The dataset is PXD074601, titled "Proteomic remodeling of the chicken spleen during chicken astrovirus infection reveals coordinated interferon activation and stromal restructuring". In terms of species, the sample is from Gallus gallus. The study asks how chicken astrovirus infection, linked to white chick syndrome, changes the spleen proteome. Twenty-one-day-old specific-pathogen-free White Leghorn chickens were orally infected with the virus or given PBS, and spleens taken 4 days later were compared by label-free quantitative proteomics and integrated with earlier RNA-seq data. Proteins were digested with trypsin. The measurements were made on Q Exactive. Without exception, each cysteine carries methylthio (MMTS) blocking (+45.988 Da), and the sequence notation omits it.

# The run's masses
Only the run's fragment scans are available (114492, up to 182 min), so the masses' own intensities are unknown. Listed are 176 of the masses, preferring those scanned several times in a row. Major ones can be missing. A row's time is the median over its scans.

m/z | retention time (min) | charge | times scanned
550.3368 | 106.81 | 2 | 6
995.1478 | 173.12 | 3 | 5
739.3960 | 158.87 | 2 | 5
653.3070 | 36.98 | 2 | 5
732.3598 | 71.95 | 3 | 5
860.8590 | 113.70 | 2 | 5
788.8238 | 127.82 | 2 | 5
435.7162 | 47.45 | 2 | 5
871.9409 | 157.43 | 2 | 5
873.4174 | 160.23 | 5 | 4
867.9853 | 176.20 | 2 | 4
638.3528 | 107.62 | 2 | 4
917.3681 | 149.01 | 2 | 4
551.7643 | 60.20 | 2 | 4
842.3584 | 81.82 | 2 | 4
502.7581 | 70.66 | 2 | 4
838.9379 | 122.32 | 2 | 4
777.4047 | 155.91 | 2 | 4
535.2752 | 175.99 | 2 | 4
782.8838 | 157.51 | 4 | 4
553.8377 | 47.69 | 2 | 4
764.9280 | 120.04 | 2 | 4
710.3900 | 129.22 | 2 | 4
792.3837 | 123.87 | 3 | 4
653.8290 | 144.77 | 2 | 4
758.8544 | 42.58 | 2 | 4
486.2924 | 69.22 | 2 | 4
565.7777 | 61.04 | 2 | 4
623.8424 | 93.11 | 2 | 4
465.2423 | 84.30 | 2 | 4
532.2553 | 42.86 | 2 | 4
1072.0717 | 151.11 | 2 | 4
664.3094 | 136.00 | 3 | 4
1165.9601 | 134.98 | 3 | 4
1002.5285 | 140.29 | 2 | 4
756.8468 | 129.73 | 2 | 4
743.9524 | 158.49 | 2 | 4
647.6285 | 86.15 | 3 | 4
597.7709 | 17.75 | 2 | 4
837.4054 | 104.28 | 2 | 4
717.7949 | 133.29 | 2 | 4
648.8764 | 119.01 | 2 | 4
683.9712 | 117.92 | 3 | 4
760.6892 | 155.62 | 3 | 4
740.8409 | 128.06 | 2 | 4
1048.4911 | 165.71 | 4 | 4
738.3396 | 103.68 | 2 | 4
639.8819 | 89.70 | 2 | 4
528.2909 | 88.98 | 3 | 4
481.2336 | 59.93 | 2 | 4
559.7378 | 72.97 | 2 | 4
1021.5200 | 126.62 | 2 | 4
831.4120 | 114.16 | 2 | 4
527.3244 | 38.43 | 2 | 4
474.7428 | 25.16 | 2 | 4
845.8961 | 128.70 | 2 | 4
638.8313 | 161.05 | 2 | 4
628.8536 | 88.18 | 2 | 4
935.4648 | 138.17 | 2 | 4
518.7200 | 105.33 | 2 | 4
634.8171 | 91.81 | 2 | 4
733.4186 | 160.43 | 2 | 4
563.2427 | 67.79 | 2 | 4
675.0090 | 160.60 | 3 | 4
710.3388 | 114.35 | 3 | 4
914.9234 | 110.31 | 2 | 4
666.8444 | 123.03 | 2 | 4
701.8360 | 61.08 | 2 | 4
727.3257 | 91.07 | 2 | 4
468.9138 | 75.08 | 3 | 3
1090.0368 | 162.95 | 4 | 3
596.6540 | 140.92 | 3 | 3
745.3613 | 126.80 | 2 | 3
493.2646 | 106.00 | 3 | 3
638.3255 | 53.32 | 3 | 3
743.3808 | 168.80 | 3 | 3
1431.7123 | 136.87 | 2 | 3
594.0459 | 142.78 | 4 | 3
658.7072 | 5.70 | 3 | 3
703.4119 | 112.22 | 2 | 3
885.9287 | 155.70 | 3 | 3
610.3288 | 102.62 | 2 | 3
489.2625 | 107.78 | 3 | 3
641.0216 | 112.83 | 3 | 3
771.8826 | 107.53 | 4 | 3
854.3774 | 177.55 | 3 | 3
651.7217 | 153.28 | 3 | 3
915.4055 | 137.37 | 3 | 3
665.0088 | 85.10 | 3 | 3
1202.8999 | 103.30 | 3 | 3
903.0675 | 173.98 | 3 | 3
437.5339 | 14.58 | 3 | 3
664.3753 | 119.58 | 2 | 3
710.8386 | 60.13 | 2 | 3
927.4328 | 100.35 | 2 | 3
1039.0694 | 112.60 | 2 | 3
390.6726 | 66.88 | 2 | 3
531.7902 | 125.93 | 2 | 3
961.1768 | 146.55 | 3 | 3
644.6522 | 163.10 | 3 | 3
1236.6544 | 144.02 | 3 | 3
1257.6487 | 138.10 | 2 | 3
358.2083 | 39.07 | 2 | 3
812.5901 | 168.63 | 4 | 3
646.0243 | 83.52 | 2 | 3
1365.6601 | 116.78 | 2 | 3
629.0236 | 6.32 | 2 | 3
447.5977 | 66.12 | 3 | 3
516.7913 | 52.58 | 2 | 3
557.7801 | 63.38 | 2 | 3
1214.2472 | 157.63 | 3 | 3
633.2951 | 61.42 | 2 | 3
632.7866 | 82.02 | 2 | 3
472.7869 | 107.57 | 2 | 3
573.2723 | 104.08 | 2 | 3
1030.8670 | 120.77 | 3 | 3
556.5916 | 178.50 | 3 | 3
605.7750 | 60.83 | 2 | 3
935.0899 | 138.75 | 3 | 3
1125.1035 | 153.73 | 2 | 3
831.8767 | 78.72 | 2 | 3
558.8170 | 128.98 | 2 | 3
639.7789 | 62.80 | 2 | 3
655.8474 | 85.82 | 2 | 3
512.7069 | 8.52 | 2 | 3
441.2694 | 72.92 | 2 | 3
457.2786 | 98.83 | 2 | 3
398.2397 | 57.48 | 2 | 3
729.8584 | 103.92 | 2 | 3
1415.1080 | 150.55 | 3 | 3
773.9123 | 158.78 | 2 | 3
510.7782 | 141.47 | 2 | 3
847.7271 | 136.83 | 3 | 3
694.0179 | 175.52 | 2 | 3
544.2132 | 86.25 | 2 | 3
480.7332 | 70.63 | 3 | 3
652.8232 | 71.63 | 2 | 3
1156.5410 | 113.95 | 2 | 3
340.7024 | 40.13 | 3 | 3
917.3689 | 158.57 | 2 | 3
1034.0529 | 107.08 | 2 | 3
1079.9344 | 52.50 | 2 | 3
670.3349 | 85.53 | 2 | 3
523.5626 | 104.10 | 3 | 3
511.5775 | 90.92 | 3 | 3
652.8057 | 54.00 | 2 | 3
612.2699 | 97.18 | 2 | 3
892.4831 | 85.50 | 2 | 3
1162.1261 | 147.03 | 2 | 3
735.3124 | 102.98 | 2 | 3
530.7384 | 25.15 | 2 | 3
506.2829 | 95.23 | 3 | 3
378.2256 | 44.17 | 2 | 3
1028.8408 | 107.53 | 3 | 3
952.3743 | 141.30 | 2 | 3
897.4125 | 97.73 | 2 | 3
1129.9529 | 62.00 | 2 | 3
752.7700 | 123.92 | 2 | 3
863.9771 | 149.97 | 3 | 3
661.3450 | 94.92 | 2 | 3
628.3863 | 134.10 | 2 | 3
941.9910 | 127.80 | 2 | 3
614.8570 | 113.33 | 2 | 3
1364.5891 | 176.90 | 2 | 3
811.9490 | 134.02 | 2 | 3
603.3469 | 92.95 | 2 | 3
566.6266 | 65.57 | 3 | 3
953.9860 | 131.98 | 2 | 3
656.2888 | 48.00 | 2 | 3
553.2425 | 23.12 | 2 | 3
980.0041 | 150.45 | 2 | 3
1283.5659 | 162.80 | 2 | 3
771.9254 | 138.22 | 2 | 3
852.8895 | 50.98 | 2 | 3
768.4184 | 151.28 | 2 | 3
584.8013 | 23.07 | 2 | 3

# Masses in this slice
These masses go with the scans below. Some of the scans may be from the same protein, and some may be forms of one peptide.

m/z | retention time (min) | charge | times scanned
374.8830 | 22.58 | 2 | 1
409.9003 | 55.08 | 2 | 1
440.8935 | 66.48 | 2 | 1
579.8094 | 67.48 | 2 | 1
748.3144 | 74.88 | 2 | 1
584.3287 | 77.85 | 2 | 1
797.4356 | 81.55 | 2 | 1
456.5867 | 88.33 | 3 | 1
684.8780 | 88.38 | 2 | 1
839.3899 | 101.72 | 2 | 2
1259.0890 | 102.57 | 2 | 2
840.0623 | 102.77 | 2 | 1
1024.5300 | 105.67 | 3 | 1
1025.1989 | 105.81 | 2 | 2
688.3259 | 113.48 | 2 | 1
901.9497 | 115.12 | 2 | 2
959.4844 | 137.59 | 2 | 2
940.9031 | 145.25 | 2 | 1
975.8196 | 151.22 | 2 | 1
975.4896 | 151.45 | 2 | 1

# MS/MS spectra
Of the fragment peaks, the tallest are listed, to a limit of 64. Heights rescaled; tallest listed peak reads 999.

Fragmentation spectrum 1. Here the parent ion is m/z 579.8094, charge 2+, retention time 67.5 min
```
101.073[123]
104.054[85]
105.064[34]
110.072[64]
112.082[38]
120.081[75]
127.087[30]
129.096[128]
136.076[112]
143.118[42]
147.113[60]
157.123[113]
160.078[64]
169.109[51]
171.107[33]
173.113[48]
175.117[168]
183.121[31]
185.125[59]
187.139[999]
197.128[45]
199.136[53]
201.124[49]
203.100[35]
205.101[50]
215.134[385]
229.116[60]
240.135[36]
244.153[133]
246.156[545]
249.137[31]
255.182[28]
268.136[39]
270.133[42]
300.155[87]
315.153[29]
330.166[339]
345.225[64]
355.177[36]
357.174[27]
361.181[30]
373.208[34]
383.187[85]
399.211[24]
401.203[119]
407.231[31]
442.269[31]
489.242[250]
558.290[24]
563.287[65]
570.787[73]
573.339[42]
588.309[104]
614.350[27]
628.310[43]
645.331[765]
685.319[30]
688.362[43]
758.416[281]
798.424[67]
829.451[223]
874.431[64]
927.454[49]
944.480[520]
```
Best match: TLDALGVGADAR (very strong)
Source protein: FERM domain containing kindlin 3 (FERMT3, A0A8V0X5F9)
Marked peaks: 645.331 is y7 | 246.156 is y2 | 944.480 is y10 | 330.166 is b3 | 758.416 is y8 | 489.242 is y5 | 829.451 is y9 | 175.117 is y1 | 401.203 is b4 | 588.309 is y6 | 300.155 is internal LDA | 927.454 is y10-17 | 197.128 is b2-18 | 628.310 is y7-17 | 373.208 is a4 | 361.181 is y3 | 357.174 is internal DALG

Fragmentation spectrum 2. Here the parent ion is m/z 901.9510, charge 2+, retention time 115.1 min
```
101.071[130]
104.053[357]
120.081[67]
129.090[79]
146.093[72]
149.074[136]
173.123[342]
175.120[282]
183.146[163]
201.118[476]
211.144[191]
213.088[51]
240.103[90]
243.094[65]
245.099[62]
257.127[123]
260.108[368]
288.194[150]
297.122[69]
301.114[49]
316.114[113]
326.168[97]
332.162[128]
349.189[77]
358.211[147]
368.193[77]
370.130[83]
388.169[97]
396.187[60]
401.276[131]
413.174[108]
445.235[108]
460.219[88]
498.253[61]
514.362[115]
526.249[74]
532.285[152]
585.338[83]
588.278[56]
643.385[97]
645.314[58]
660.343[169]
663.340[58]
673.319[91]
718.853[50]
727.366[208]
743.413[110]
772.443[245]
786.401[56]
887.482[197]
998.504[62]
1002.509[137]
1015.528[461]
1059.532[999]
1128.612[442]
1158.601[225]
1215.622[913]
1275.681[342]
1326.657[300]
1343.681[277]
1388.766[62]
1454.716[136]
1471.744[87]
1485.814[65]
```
Best match: SLMQQGVGDDEELLLR (very strong)
Source protein: FERM domain containing kindlin 3 (FERMT3, A0A8V0X5F9)
Marked peaks: 1059.532 is y9 | 1215.622 is y11 | 260.108 is internal MQ | 104.053 is immonium M | 1326.657 is y12-17 | 175.120 is y1 | 1343.681 is y12 | 772.443 is y6 | 1158.601 is y10 | 727.366 is y13-18^2+ | 887.482 is y7 | 1002.509 is y8 | 1454.716 is y13-17 | 101.071 is immonium Q | 332.162 is b3 | 514.362 is y4 | 460.219 is b4 | 1471.744 is y13 | 663.340 is y12-18^2+ | 645.314 is b6 | 588.278 is b5
Apparently also in the isolation window: AEDPLFLNQLQSGVNR (2+), giving 316.114 is b3 | 526.249 is b5 | 532.285 is y5 | 660.343 is y6 | 673.319 is b6 | 786.401 is b7 | 1015.528 is y9 | 1128.612 is y10 | 1275.681 is y11 | 1388.766 is y12 | 1485.814 is y13

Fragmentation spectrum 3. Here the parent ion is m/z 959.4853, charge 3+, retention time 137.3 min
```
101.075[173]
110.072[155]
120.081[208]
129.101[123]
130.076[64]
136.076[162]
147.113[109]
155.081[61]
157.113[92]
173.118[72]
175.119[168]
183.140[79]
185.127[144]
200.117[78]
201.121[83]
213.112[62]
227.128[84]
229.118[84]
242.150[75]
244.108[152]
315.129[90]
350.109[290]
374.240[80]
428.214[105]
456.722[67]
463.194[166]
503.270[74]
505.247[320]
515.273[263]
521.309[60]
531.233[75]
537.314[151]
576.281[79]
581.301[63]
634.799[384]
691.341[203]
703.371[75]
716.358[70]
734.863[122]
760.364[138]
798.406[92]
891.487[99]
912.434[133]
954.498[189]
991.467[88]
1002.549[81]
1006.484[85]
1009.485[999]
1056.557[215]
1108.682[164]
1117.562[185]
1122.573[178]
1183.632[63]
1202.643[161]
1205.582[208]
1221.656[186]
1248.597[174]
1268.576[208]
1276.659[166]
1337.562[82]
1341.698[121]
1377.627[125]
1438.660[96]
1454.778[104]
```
Best match: KGSGGPPPGGVDFDLSSVVLPPGQDGPWR at M+1 (strong)
Source protein: FERM domain containing kindlin 3 (FERMT3, A0A8V0X5F9)
Marked peaks: 1009.485 is y9 | 634.799 is b14^2+ | 505.247 is y9^2+ | 515.273 is y4 | 1268.576 is b14 | 120.081 is immonium F | 691.341 is b15^2+ | 1122.573 is y10 | 175.119 is y1 | 912.434 is y8 | 734.863 is b16^2+ | 991.467 is y9-18 | 1006.484 is b12 | 456.722 is y8^2+ | 581.301 is b7

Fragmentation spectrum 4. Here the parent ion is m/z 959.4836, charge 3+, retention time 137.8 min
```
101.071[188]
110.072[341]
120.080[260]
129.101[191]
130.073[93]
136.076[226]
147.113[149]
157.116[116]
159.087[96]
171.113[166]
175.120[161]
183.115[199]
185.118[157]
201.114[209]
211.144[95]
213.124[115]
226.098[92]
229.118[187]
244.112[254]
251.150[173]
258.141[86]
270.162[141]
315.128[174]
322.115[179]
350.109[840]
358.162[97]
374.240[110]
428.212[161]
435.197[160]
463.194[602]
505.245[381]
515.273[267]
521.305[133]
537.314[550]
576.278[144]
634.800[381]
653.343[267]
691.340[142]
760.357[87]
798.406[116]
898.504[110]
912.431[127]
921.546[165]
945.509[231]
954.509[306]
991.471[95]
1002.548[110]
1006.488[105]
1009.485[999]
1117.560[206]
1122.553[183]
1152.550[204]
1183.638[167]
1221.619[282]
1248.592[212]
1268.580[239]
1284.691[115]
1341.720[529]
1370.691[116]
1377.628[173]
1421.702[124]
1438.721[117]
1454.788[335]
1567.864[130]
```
Best match: KGSGGPPPGGVDFDLSSVVLPPGQDGPWR at M+1 (strong)
Source protein: FERM domain containing kindlin 3 (FERMT3, A0A8V0X5F9)
Marked peaks: 1009.485 is y9 | 505.245 is y9^2+ | 634.800 is b14^2+ | 1221.619 is y11 | 515.273 is y4 | 120.080 is immonium F | 1268.580 is b14 | 101.071 is immonium Q | 1122.553 is y10 | 175.120 is y1 | 691.340 is b15^2+ | 912.431 is y8 | 1006.488 is b12 | 991.471 is y9-18 | 258.141 is y4^2+

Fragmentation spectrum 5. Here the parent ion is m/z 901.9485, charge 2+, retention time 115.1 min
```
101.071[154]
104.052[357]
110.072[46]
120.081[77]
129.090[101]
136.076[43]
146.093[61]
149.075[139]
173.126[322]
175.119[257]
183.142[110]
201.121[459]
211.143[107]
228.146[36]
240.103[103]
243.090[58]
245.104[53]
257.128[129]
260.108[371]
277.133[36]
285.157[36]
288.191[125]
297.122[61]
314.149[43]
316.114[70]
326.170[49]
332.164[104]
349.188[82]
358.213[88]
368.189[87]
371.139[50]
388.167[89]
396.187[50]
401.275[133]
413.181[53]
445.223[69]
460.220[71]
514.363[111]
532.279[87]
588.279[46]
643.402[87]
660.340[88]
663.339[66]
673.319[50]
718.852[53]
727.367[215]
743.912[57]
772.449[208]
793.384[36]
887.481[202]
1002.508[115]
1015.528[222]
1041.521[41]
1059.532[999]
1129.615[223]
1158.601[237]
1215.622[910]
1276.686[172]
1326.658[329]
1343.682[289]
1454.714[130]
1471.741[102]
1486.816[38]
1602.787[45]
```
The same precursor as scan 2 and at about the same time. Shared peaks include scan 2's y6, y7, y8, y9, y10, y11, y12 and y13.
Best match: SLMQQGVGDDEELLLR (very strong)
Source protein: FERM domain containing kindlin 3 (FERMT3, A0A8V0X5F9)
Marked peaks: 1059.532 is y9 | 1215.622 is y11 | 201.121 is b2 | 260.108 is internal MQ | 104.052 is immonium M | 1326.658 is y12-17 | 173.126 is a2 | 1343.682 is y12 | 175.119 is y1 | 1158.601 is y10 | 727.367 is y13-18^2+ | 772.449 is y6 | 887.481 is y7 | 101.071 is immonium Q | 1454.714 is y13-17 | 1002.508 is y8 | 514.363 is y4 | 332.164 is b3 | 1471.741 is y13 | 388.167 is internal MQQ | 643.402 is y5 | 460.220 is b4 | 663.339 is y12-18^2+ | 588.279 is b5 | 1602.787 is y14 | 314.149 is b3-18 | 1041.521 is y9-18 | 793.384 is y14-17^2+ | 285.157 is internal QGV
Apparently also in the isolation window: AEDPLFLNQLQSGVNR (2+), giving 316.114 is b3 | 660.340 is y6 | 673.319 is b6 | 1015.528 is y9

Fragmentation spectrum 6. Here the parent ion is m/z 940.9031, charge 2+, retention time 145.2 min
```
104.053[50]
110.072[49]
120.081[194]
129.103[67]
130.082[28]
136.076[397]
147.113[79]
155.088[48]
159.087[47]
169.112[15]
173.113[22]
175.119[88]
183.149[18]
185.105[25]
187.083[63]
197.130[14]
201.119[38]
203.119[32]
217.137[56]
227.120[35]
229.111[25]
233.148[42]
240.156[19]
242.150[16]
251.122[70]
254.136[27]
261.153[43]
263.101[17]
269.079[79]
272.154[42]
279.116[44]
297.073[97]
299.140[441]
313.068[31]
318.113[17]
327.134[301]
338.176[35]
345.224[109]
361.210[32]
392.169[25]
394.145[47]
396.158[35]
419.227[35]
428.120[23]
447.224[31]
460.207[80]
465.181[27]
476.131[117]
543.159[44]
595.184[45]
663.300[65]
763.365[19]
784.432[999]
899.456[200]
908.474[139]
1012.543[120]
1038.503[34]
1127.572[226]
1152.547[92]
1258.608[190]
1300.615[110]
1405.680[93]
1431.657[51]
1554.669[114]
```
Best match: YYCFMDIDPQVDAVR (very strong)
Source protein: FERM domain containing kindlin 3 (FERMT3, A0A8V0X5F9)
Marked peaks: 784.432 is y7 | 299.140 is a2 | 136.076 is immonium Y | 327.134 is b2 | 1127.572 is y10 | 899.456 is y8 | 120.081 is immonium F | 1258.608 is y11 | 1012.543 is y9 | 476.131 is b3 | 1554.669 is y13 | 345.224 is y3 | 297.073 is internal CF | 1405.680 is y12 | 175.119 is y1 | 269.079 is internal CF-28 | 251.122 is internal FM-28 | 104.053 is immonium M | 394.145 is internal FMD | 279.116 is internal FM | 313.068 is internal YC

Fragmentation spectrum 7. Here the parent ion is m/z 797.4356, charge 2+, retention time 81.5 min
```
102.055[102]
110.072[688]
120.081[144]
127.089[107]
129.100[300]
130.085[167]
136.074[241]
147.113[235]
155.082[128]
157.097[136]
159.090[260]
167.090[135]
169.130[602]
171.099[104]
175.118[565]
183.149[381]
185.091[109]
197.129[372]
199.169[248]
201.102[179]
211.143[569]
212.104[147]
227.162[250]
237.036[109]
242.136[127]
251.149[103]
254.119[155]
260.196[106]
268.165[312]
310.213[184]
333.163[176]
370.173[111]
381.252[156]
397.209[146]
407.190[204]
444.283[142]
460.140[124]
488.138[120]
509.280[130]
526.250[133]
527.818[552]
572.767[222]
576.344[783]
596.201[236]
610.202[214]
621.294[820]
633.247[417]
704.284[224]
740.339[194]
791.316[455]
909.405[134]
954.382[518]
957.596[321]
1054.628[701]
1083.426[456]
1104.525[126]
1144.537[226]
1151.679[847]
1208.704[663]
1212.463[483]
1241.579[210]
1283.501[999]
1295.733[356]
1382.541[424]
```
Best match: GGPSSGPPPATVTLSLR (strong)
Source protein: FERM domain containing kindlin 3 (FERMT3, A0A8V0X5F9)
Marked peaks: 1151.679 is y11 | 576.344 is y11^2+ | 1054.628 is y10 | 1208.704 is y12 | 175.118 is y1 | 527.818 is y10^2+ | 1295.733 is y13 | 212.104 is b3

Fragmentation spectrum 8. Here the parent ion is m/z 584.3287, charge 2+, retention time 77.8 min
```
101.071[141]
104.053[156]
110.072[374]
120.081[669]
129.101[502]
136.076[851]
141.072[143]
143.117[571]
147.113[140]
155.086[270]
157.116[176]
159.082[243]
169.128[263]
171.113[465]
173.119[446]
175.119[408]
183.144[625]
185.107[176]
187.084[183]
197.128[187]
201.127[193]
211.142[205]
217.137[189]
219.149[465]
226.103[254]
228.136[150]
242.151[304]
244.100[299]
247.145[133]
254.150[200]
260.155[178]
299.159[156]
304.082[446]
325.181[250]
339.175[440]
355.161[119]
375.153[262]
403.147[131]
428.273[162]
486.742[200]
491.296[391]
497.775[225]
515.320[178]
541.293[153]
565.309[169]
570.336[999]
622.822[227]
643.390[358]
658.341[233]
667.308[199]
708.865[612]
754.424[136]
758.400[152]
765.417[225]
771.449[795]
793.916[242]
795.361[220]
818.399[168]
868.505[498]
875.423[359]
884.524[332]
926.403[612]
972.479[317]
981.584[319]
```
Best match: GEPLQQLNLR (strong)
Source protein: FERM domain containing kindlin 3 (FERMT3, A0A8V0X5F9)
Marked peaks: 771.449 is y6 | 175.119 is y1 | 491.296 is y8^2+ | 643.390 is y5 | 884.524 is y7 | 981.584 is y8 | 101.071 is immonium Q | 754.424 is y6-17

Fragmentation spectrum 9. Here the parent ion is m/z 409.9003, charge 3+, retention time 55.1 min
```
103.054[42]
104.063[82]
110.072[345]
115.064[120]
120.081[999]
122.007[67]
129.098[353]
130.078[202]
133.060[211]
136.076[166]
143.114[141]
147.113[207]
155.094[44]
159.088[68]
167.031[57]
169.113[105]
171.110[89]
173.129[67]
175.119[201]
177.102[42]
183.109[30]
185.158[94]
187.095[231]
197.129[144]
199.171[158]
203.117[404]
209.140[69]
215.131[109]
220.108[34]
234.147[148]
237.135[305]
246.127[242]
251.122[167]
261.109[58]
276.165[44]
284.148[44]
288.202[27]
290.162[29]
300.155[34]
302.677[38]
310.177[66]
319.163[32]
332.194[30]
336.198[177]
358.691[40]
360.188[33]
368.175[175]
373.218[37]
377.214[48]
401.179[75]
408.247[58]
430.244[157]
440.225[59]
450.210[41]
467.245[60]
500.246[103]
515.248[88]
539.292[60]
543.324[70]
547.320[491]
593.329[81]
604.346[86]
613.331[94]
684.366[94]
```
Best match: RDEVLAIGPTR at M+1 (strong)
Source protein: FERM domain containing kindlin 3 (FERMT3, A0A8V0X5F9)
Marked peaks: 175.119 is y1 | 430.244 is y4 | 500.246 is b4 | 613.331 is b5 | 684.366 is b6 | 401.179 is b3 | 543.324 is y5 | 276.165 is y2 | 373.218 is y3

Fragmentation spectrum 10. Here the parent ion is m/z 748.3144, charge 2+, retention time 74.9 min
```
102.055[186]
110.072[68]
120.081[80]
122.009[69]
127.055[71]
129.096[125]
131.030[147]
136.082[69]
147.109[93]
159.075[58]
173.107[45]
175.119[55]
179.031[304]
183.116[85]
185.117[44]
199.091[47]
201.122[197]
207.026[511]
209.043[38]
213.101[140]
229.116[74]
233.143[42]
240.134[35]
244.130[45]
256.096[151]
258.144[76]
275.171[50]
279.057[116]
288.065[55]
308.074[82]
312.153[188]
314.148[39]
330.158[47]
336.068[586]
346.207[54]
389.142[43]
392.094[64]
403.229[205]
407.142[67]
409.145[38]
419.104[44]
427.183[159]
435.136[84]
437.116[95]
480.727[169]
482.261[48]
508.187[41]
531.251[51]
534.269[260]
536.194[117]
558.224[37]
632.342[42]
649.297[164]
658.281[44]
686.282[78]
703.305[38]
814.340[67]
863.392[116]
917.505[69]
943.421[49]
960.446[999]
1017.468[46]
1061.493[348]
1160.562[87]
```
Best match: GCEVTPDVDMGAQK (very strong)
Source protein: FERM domain containing kindlin 3 (FERMT3, A0A8V0X5F9)
Marked peaks: 960.446 is y9 | 336.068 is b3 | 207.026 is b2 | 1061.493 is y10 | 179.031 is a2 | 534.269 is y5 | 403.229 is y4 | 201.122 is internal VT | 312.153 is internal PDV | 102.055 is immonium E | 480.727 is y9^2+ | 649.297 is y6 | 427.183 is internal PDVD | 863.392 is y8 | 1160.562 is y11 | 435.136 is b4 | 308.074 is a3 | 258.144 is y2-17 | 229.116 is internal EV | 407.142 is a4 | 346.207 is y3 | 531.251 is y10^2+ | 275.171 is y2 | 943.421 is y9-17 | 558.224 is internal PDVDM

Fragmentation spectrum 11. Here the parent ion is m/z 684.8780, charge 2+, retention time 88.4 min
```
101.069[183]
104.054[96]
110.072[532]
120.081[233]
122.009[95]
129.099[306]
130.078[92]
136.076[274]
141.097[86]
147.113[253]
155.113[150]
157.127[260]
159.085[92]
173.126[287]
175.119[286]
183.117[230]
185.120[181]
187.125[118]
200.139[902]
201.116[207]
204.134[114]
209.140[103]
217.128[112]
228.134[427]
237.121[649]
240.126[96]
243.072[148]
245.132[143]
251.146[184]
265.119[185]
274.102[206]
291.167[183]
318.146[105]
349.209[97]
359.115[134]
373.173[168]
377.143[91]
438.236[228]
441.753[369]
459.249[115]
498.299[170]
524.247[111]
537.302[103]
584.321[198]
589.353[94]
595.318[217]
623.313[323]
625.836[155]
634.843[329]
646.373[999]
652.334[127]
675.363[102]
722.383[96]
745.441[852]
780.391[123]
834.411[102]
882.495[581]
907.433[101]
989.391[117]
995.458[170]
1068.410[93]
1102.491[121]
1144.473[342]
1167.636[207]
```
Best match: VTGDLHVGGLMLR at M+1 (very strong)
Source protein: FERM domain containing kindlin 3 (FERMT3, A0A8V0X5F9)
Marked peaks: 646.373 is y6 | 745.441 is y7 | 882.495 is y8 | 110.072 is immonium H | 228.134 is internal GGL | 441.753 is y8^2+ | 634.843 is y12^2+ | 623.313 is b6 | 173.126 is a2 | 175.119 is y1 | 595.318 is a6 | 1167.636 is y11 | 274.102 is internal TGD | 584.321 is y11^2+ | 498.299 is y9^2+ | 373.173 is b4 | 625.836 is y12-18^2+ | 245.132 is internal LM | 104.054 is immonium M | 722.383 is b7 | 589.353 is y5

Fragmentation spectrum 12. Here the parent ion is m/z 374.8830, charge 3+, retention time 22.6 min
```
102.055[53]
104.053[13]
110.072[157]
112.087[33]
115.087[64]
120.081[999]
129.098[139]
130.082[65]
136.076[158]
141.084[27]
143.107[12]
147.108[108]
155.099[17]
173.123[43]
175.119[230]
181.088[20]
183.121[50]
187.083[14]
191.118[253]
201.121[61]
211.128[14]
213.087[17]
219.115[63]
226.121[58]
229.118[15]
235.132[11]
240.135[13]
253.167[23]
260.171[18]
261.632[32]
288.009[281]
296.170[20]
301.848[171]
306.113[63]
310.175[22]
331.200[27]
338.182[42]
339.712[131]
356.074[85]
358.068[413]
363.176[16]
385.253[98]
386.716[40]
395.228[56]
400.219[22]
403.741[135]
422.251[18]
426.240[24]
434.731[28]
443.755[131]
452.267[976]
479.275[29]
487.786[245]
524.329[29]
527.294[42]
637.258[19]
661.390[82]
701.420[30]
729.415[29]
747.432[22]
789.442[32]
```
Best match: FAPQHRPLR at M+1 (very strong)
Source protein: FERM domain containing kindlin 3 (FERMT3, A0A8V0X5F9)
Marked peaks: 120.081 is immonium F | 452.267 is y7^2+ | 191.118 is a2 | 487.786 is y8^2+ | 175.119 is y1 | 301.848 is y7^3+ | 110.072 is immonium H | 403.741 is y6^2+ | 339.712 is y5^2+ | 443.755 is y7-17^2+ | 385.253 is y3 | 661.390 is y5-17 | 219.115 is b2 | 395.228 is y6-17^2+ | 112.087 is immonium R-17 | 789.442 is y6-17 | 524.329 is y4-17 | 479.275 is y8-17^2+ | 729.415 is internal PQHRPL | 331.200 is y5-17^2+ | 363.176 is internal PQH

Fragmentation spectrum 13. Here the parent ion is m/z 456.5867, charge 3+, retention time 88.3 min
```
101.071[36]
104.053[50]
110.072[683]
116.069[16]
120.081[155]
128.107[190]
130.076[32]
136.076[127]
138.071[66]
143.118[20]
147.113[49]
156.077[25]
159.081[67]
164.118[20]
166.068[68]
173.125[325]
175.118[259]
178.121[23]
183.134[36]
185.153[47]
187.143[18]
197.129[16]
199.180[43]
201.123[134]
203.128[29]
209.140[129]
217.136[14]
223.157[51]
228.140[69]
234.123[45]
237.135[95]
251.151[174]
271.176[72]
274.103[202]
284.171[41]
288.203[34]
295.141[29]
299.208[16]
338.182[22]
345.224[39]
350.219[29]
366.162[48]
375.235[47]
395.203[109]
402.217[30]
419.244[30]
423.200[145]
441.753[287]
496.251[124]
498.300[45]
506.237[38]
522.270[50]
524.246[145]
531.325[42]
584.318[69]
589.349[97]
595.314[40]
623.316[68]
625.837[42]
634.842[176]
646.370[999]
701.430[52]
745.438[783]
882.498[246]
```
Best match: VTGDLHVGGLMLR (very strong)
Source protein: FERM domain containing kindlin 3 (FERMT3, A0A8V0X5F9)
Marked peaks: 646.370 is y6 | 745.438 is y7 | 110.072 is immonium H | 441.753 is y8^2+ | 175.118 is y1 | 882.498 is y8 | 274.103 is internal TGD | 634.842 is y12^2+ | 251.151 is internal LH | 423.200 is internal GDLH | 201.123 is b2 | 209.140 is internal HV-28 | 589.349 is y5 | 237.135 is internal HV | 271.176 is y2-17 | 584.318 is y11^2+ | 623.316 is b6 | 223.157 is internal LH-28 | 104.053 is immonium M | 498.300 is y9^2+ | 625.837 is y12-18^2+ | 288.203 is y2 | 402.217 is y3-17 | 419.244 is y3 | 350.219 is internal LHV

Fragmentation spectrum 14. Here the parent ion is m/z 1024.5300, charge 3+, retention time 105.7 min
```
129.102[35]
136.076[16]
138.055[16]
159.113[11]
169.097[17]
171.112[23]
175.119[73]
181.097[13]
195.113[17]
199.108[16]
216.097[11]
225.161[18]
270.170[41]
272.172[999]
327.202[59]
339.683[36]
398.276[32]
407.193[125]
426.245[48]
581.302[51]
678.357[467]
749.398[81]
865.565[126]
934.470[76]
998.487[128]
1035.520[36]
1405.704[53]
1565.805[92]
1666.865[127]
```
Best match: GVLGVLGLRPGGGTDTDTPTATTNAAPPPDPR (strong)
Source protein: FERM domain containing kindlin 3 (FERMT3, A0A8V0X5F9)
Marked peaks: 272.172 is y2 | 678.357 is y6 | 1666.865 is b18 | 865.565 is b9 | 407.193 is internal PPPD | 1565.805 is b17 | 749.398 is y7 | 934.470 is y9 | 175.119 is y1 | 327.202 is b4 | 1405.704 is y14 | 581.302 is y5 | 1035.520 is y10 | 339.683 is y6^2+ | 129.102 is a2 | 171.112 is internal LG | 169.097 is internal AP | 195.113 is internal PP | 199.108 is internal TP | 181.097 is internal TP-18 | 216.097 is internal TN

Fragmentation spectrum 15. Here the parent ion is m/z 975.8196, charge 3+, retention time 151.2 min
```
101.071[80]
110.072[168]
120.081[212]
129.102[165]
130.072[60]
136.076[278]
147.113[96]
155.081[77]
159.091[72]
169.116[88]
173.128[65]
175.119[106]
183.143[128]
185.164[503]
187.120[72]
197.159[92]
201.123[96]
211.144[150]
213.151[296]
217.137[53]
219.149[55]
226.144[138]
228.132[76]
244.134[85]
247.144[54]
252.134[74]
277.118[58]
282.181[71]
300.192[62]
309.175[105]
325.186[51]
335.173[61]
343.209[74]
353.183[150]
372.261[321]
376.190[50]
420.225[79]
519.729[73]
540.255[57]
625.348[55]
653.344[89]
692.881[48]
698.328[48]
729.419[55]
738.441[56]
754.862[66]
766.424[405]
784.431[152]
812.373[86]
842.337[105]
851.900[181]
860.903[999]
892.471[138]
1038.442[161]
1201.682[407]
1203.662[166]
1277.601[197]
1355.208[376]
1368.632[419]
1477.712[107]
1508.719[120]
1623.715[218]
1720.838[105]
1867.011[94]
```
Best match: EPPPHLLPPPGAPPGTPSCYWMLVAPR at M+2 (weak)
Source protein: FERM domain containing kindlin 3 (FERMT3, A0A8V0X5F9), if the peptide is right
Marked peaks: 860.903 is y15^2+ | 1368.632 is y11 | 766.424 is b7-18 | 136.076 is immonium Y | 851.900 is y15-18^2+ | 110.072 is immonium H | 1203.662 is b12 | 784.431 is b7 | 353.183 is internal PPGT | 175.119 is y1 | 653.344 is b6-18 | 812.373 is y14^2+ | 420.225 is internal PPPGA | 343.209 is y3 | 252.134 is internal PPG | 159.091 is immonium W | 540.255 is b5-18

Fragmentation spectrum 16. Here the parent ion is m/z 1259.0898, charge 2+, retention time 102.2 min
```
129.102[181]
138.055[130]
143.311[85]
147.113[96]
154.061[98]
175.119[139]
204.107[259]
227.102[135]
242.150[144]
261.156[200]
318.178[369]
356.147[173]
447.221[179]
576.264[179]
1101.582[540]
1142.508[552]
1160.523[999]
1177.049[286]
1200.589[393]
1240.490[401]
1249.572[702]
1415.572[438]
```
Best match: YPEELSLLRPPEEEEEEEGGGK at M+1 (strong)
Source protein: FERM domain containing kindlin 3 (FERMT3, A0A8V0X5F9)
Marked peaks: 1249.572 is parent-18^2+ | 1101.582 is b9 | 1415.572 is y13 | 318.178 is y4 | 1177.049 is y21^2+ | 261.156 is y3 | 129.102 is y1-18 | 576.264 is y6 | 447.221 is y5 | 356.147 is internal PEE | 227.102 is internal PE | 147.113 is y1

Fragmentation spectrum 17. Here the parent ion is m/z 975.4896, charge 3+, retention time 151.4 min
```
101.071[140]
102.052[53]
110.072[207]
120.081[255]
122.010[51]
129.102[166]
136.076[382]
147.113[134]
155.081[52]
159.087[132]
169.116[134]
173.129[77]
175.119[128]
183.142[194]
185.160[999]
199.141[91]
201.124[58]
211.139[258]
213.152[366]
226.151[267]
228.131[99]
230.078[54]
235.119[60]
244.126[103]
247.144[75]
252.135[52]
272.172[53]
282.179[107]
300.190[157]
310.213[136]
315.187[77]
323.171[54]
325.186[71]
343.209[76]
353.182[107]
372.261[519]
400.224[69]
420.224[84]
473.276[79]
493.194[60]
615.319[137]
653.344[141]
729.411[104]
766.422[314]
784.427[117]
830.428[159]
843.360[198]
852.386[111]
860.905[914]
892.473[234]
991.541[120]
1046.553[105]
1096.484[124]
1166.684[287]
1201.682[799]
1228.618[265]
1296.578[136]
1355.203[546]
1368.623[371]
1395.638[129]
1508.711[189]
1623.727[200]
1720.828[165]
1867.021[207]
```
Best match: EPPPHLLPPPGAPPGTPSCYWMLVAPR at M+1 (strong)
Source protein: FERM domain containing kindlin 3 (FERMT3, A0A8V0X5F9)
Marked peaks: 860.905 is y15^2+ | 136.076 is immonium Y | 1368.623 is y11 | 766.422 is b7-18 | 110.072 is immonium H | 1623.727 is y14 | 653.344 is b6-18 | 175.119 is y1 | 784.427 is b7 | 852.386 is y15-17^2+ | 353.182 is internal PPGT | 420.224 is internal PPPGA | 343.209 is y3 | 323.171 is internal PPGA | 272.172 is y2 | 252.135 is internal PPG

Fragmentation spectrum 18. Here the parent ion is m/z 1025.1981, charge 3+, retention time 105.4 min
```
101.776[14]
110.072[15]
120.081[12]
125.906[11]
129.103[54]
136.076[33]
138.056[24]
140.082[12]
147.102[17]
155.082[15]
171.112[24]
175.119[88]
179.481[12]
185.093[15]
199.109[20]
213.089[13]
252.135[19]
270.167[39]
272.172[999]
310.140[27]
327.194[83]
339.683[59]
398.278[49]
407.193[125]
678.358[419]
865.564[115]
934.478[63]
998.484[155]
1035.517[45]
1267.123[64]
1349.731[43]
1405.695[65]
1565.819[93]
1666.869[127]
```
Best match: GVLGVLGLRPGGGTDTDTPTATTNAAPPPDPR at M+2 (strong)
Source protein: FERM domain containing kindlin 3 (FERMT3, A0A8V0X5F9)
Marked peaks: 272.172 is y2 | 678.358 is y6 | 998.484 is y20^2+ | 1666.869 is b18 | 407.193 is internal PPPD | 865.564 is b9 | 1565.819 is b17 | 175.119 is y1 | 1405.695 is y14 | 1267.123 is y26^2+ | 934.478 is y9 | 339.683 is y6^2+ | 129.103 is a2 | 1035.517 is y10 | 1349.731 is b15 | 310.140 is internal PPD | 171.112 is internal LG | 199.109 is internal TP | 185.093 is internal PD-28 | 155.082 is internal PG | 213.089 is internal PD

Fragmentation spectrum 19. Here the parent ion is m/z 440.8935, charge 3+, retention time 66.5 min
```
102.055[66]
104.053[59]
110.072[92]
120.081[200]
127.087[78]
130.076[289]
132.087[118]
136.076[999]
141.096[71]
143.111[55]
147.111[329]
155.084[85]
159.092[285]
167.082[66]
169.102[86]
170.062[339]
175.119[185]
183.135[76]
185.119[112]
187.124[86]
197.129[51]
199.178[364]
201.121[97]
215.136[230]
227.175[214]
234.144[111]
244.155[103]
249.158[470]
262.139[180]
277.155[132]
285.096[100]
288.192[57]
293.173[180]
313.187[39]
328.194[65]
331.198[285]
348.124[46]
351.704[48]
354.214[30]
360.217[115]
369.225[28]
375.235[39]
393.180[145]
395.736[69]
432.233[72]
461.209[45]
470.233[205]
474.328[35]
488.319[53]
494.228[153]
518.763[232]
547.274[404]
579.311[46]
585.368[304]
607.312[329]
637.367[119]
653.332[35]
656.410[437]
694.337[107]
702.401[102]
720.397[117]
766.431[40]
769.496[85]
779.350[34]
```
Best match: GGLGPCAPPRPPR (very strong)
Source protein: FERM domain containing kindlin 3 (FERMT3, A0A8V0X5F9)
Marked peaks: 547.274 is y10^2+ | 518.763 is y9^2+ | 470.233 is y8^2+ | 175.119 is y1 | 360.217 is y6^2+ | 185.119 is y3^2+ | 702.401 is y6-17 | 395.736 is y7^2+ | 351.704 is y6-17^2+ | 369.225 is y3

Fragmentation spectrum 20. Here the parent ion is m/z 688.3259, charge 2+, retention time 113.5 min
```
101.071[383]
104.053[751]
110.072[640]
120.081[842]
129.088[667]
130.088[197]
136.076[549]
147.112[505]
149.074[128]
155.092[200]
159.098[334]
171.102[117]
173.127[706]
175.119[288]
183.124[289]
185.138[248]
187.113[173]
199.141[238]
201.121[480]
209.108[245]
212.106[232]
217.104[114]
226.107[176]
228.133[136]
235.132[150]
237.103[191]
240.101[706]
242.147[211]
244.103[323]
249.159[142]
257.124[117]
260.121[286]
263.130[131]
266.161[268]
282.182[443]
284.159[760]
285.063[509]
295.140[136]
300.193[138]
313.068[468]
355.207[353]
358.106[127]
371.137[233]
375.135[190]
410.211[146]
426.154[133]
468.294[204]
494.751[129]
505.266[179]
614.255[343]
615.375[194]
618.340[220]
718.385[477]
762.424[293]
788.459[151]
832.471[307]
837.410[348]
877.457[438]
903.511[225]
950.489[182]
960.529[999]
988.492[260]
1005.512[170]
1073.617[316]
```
Best match: CYLLFANQTEK (very strong)
Source protein: NADH-cytochrome b5 reductase 2 (CYB5R2, Q5ZHX7)
Marked peaks: 120.081 is immonium F | 136.076 is immonium Y | 147.112 is y1 | 313.068 is b2 | 101.071 is immonium Q | 837.410 is y7 | 130.088 is y1-17 | 950.489 is y8 | 505.266 is y4 | 410.211 is y7-18^2+ | 426.154 is b3

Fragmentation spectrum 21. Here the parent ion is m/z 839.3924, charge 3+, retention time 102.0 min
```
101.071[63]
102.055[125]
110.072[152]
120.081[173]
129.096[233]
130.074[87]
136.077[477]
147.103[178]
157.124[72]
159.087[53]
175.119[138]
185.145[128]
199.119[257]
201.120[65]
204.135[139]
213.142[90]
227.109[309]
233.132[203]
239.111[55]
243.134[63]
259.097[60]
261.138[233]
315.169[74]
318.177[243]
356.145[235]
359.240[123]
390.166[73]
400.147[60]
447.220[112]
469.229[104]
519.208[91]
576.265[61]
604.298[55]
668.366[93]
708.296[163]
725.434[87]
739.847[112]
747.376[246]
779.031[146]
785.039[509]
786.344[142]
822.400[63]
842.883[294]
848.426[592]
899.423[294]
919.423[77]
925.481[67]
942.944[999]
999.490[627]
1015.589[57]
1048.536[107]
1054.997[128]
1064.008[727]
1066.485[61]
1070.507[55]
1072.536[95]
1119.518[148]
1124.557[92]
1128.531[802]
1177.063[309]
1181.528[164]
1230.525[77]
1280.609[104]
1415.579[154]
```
Best match: YPEELSLLRPPEEEEEEEGGGK (very strong)
Source protein: FERM domain containing kindlin 3 (FERMT3, A0A8V0X5F9)
Marked peaks: 942.944 is y17^2+ | 1064.008 is y19^2+ | 999.490 is y18^2+ | 785.039 is y21^3+ | 136.077 is immonium Y | 1177.063 is y21^2+ | 842.883 is y15^2+ | 899.423 is y16^2+ | 318.177 is y4 | 356.145 is internal PEE | 233.132 is a2 | 708.296 is y13^2+ | 1415.579 is y13 | 1119.518 is b19-18^2+ | 786.344 is y14^2+ | 204.135 is y2 | 1054.997 is y19-18^2+ | 102.055 is immonium E | 447.220 is y5 | 469.229 is internal PEEL | 519.208 is b4 | 390.166 is b3 | 243.134 is internal EL | 576.265 is y6

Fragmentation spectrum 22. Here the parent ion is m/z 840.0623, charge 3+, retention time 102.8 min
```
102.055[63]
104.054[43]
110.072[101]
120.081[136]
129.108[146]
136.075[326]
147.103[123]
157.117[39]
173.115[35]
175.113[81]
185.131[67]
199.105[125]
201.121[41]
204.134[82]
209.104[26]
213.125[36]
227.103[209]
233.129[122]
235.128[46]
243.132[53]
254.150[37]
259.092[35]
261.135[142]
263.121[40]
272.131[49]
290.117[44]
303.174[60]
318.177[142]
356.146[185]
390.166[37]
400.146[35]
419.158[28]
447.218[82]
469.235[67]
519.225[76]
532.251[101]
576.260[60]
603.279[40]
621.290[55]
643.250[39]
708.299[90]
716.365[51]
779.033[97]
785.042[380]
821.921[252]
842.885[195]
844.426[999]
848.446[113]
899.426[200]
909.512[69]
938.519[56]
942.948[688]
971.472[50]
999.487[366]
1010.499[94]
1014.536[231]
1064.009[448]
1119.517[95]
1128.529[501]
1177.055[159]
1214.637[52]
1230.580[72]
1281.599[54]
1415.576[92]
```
Best match: YPEELSLLRPPEEEEEEEGGGK at M+2 (very strong)
Source protein: FERM domain containing kindlin 3 (FERMT3, A0A8V0X5F9)
Marked peaks: 942.948 is y17^2+ | 1064.009 is y19^2+ | 785.042 is y21^3+ | 999.487 is y18^2+ | 136.075 is immonium Y | 227.103 is internal PE | 899.426 is y16^2+ | 842.885 is y15^2+ | 356.146 is internal PEE | 1177.055 is y21^2+ | 318.177 is y4 | 233.129 is a2 | 1119.517 is b19-18^2+ | 1415.576 is y13 | 708.299 is y13^2+ | 447.218 is y5 | 204.134 is y2 | 102.055 is immonium E | 576.260 is y6 | 243.132 is internal EL | 201.121 is internal LS | 390.166 is b3 | 259.092 is internal EE

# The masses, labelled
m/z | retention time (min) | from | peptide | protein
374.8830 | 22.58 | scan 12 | FAPQHRPLR at M+1 | FERMT3
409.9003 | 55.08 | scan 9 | RDEVLAIGPTR at M+1 | FERMT3
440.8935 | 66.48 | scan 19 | GGLGPCAPPRPPR | FERMT3
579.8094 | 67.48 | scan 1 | TLDALGVGADAR | FERMT3
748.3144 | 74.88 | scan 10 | GCEVTPDVDMGAQK | FERMT3
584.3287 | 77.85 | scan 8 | GEPLQQLNLR | FERMT3
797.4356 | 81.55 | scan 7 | GGPSSGPPPATVTLSLR | FERMT3
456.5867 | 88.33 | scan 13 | VTGDLHVGGLMLR | FERMT3
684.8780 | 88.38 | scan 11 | VTGDLHVGGLMLR at M+1 | FERMT3
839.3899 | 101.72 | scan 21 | YPEELSLLRPPEEEEEEEGGGK | FERMT3
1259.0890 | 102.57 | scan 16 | YPEELSLLRPPEEEEEEEGGGK at M+1 | FERMT3
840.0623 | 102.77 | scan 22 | YPEELSLLRPPEEEEEEEGGGK at M+2 | FERMT3
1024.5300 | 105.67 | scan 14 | GVLGVLGLRPGGGTDTDTPTATTNAAPPPDPR | FERMT3
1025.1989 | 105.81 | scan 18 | GVLGVLGLRPGGGTDTDTPTATTNAAPPPDPR at M+2 | FERMT3
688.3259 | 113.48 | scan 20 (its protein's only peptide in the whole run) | CYLLFANQTEK | CYB5R2 (rests on one peptide)
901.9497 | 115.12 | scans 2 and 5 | SLMQQGVGDDEELLLR | FERMT3
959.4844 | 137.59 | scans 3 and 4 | KGSGGPPPGGVDFDLSSVVLPPGQDGPWR at M+1 | FERMT3
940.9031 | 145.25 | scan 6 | YYCFMDIDPQVDAVR | FERMT3
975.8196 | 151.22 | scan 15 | EPPPHLLPPPGAPPGTPSCYWMLVAPR at M+2 (uncertain) | FERMT3, if the peptide is right
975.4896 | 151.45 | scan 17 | EPPPHLLPPPGAPPGTPSCYWMLVAPR at M+1 | FERMT3

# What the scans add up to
- Scans 1, 2, 3, 4, 5, 6, 7, 8, 9, 10, 11, 12, 13, 14, 16, 17, 18, 19, 21 and 22: 14 peptides of FERM domain containing kindlin 3 (FERMT3, A0A8V0X5F9). These scans cover residues 68-97, 128-139, 142-150, 184-274, 294-309, 312-326, 454-477, 530-561 and 624-634 of its 857 residues. Scan 15 may belong here too.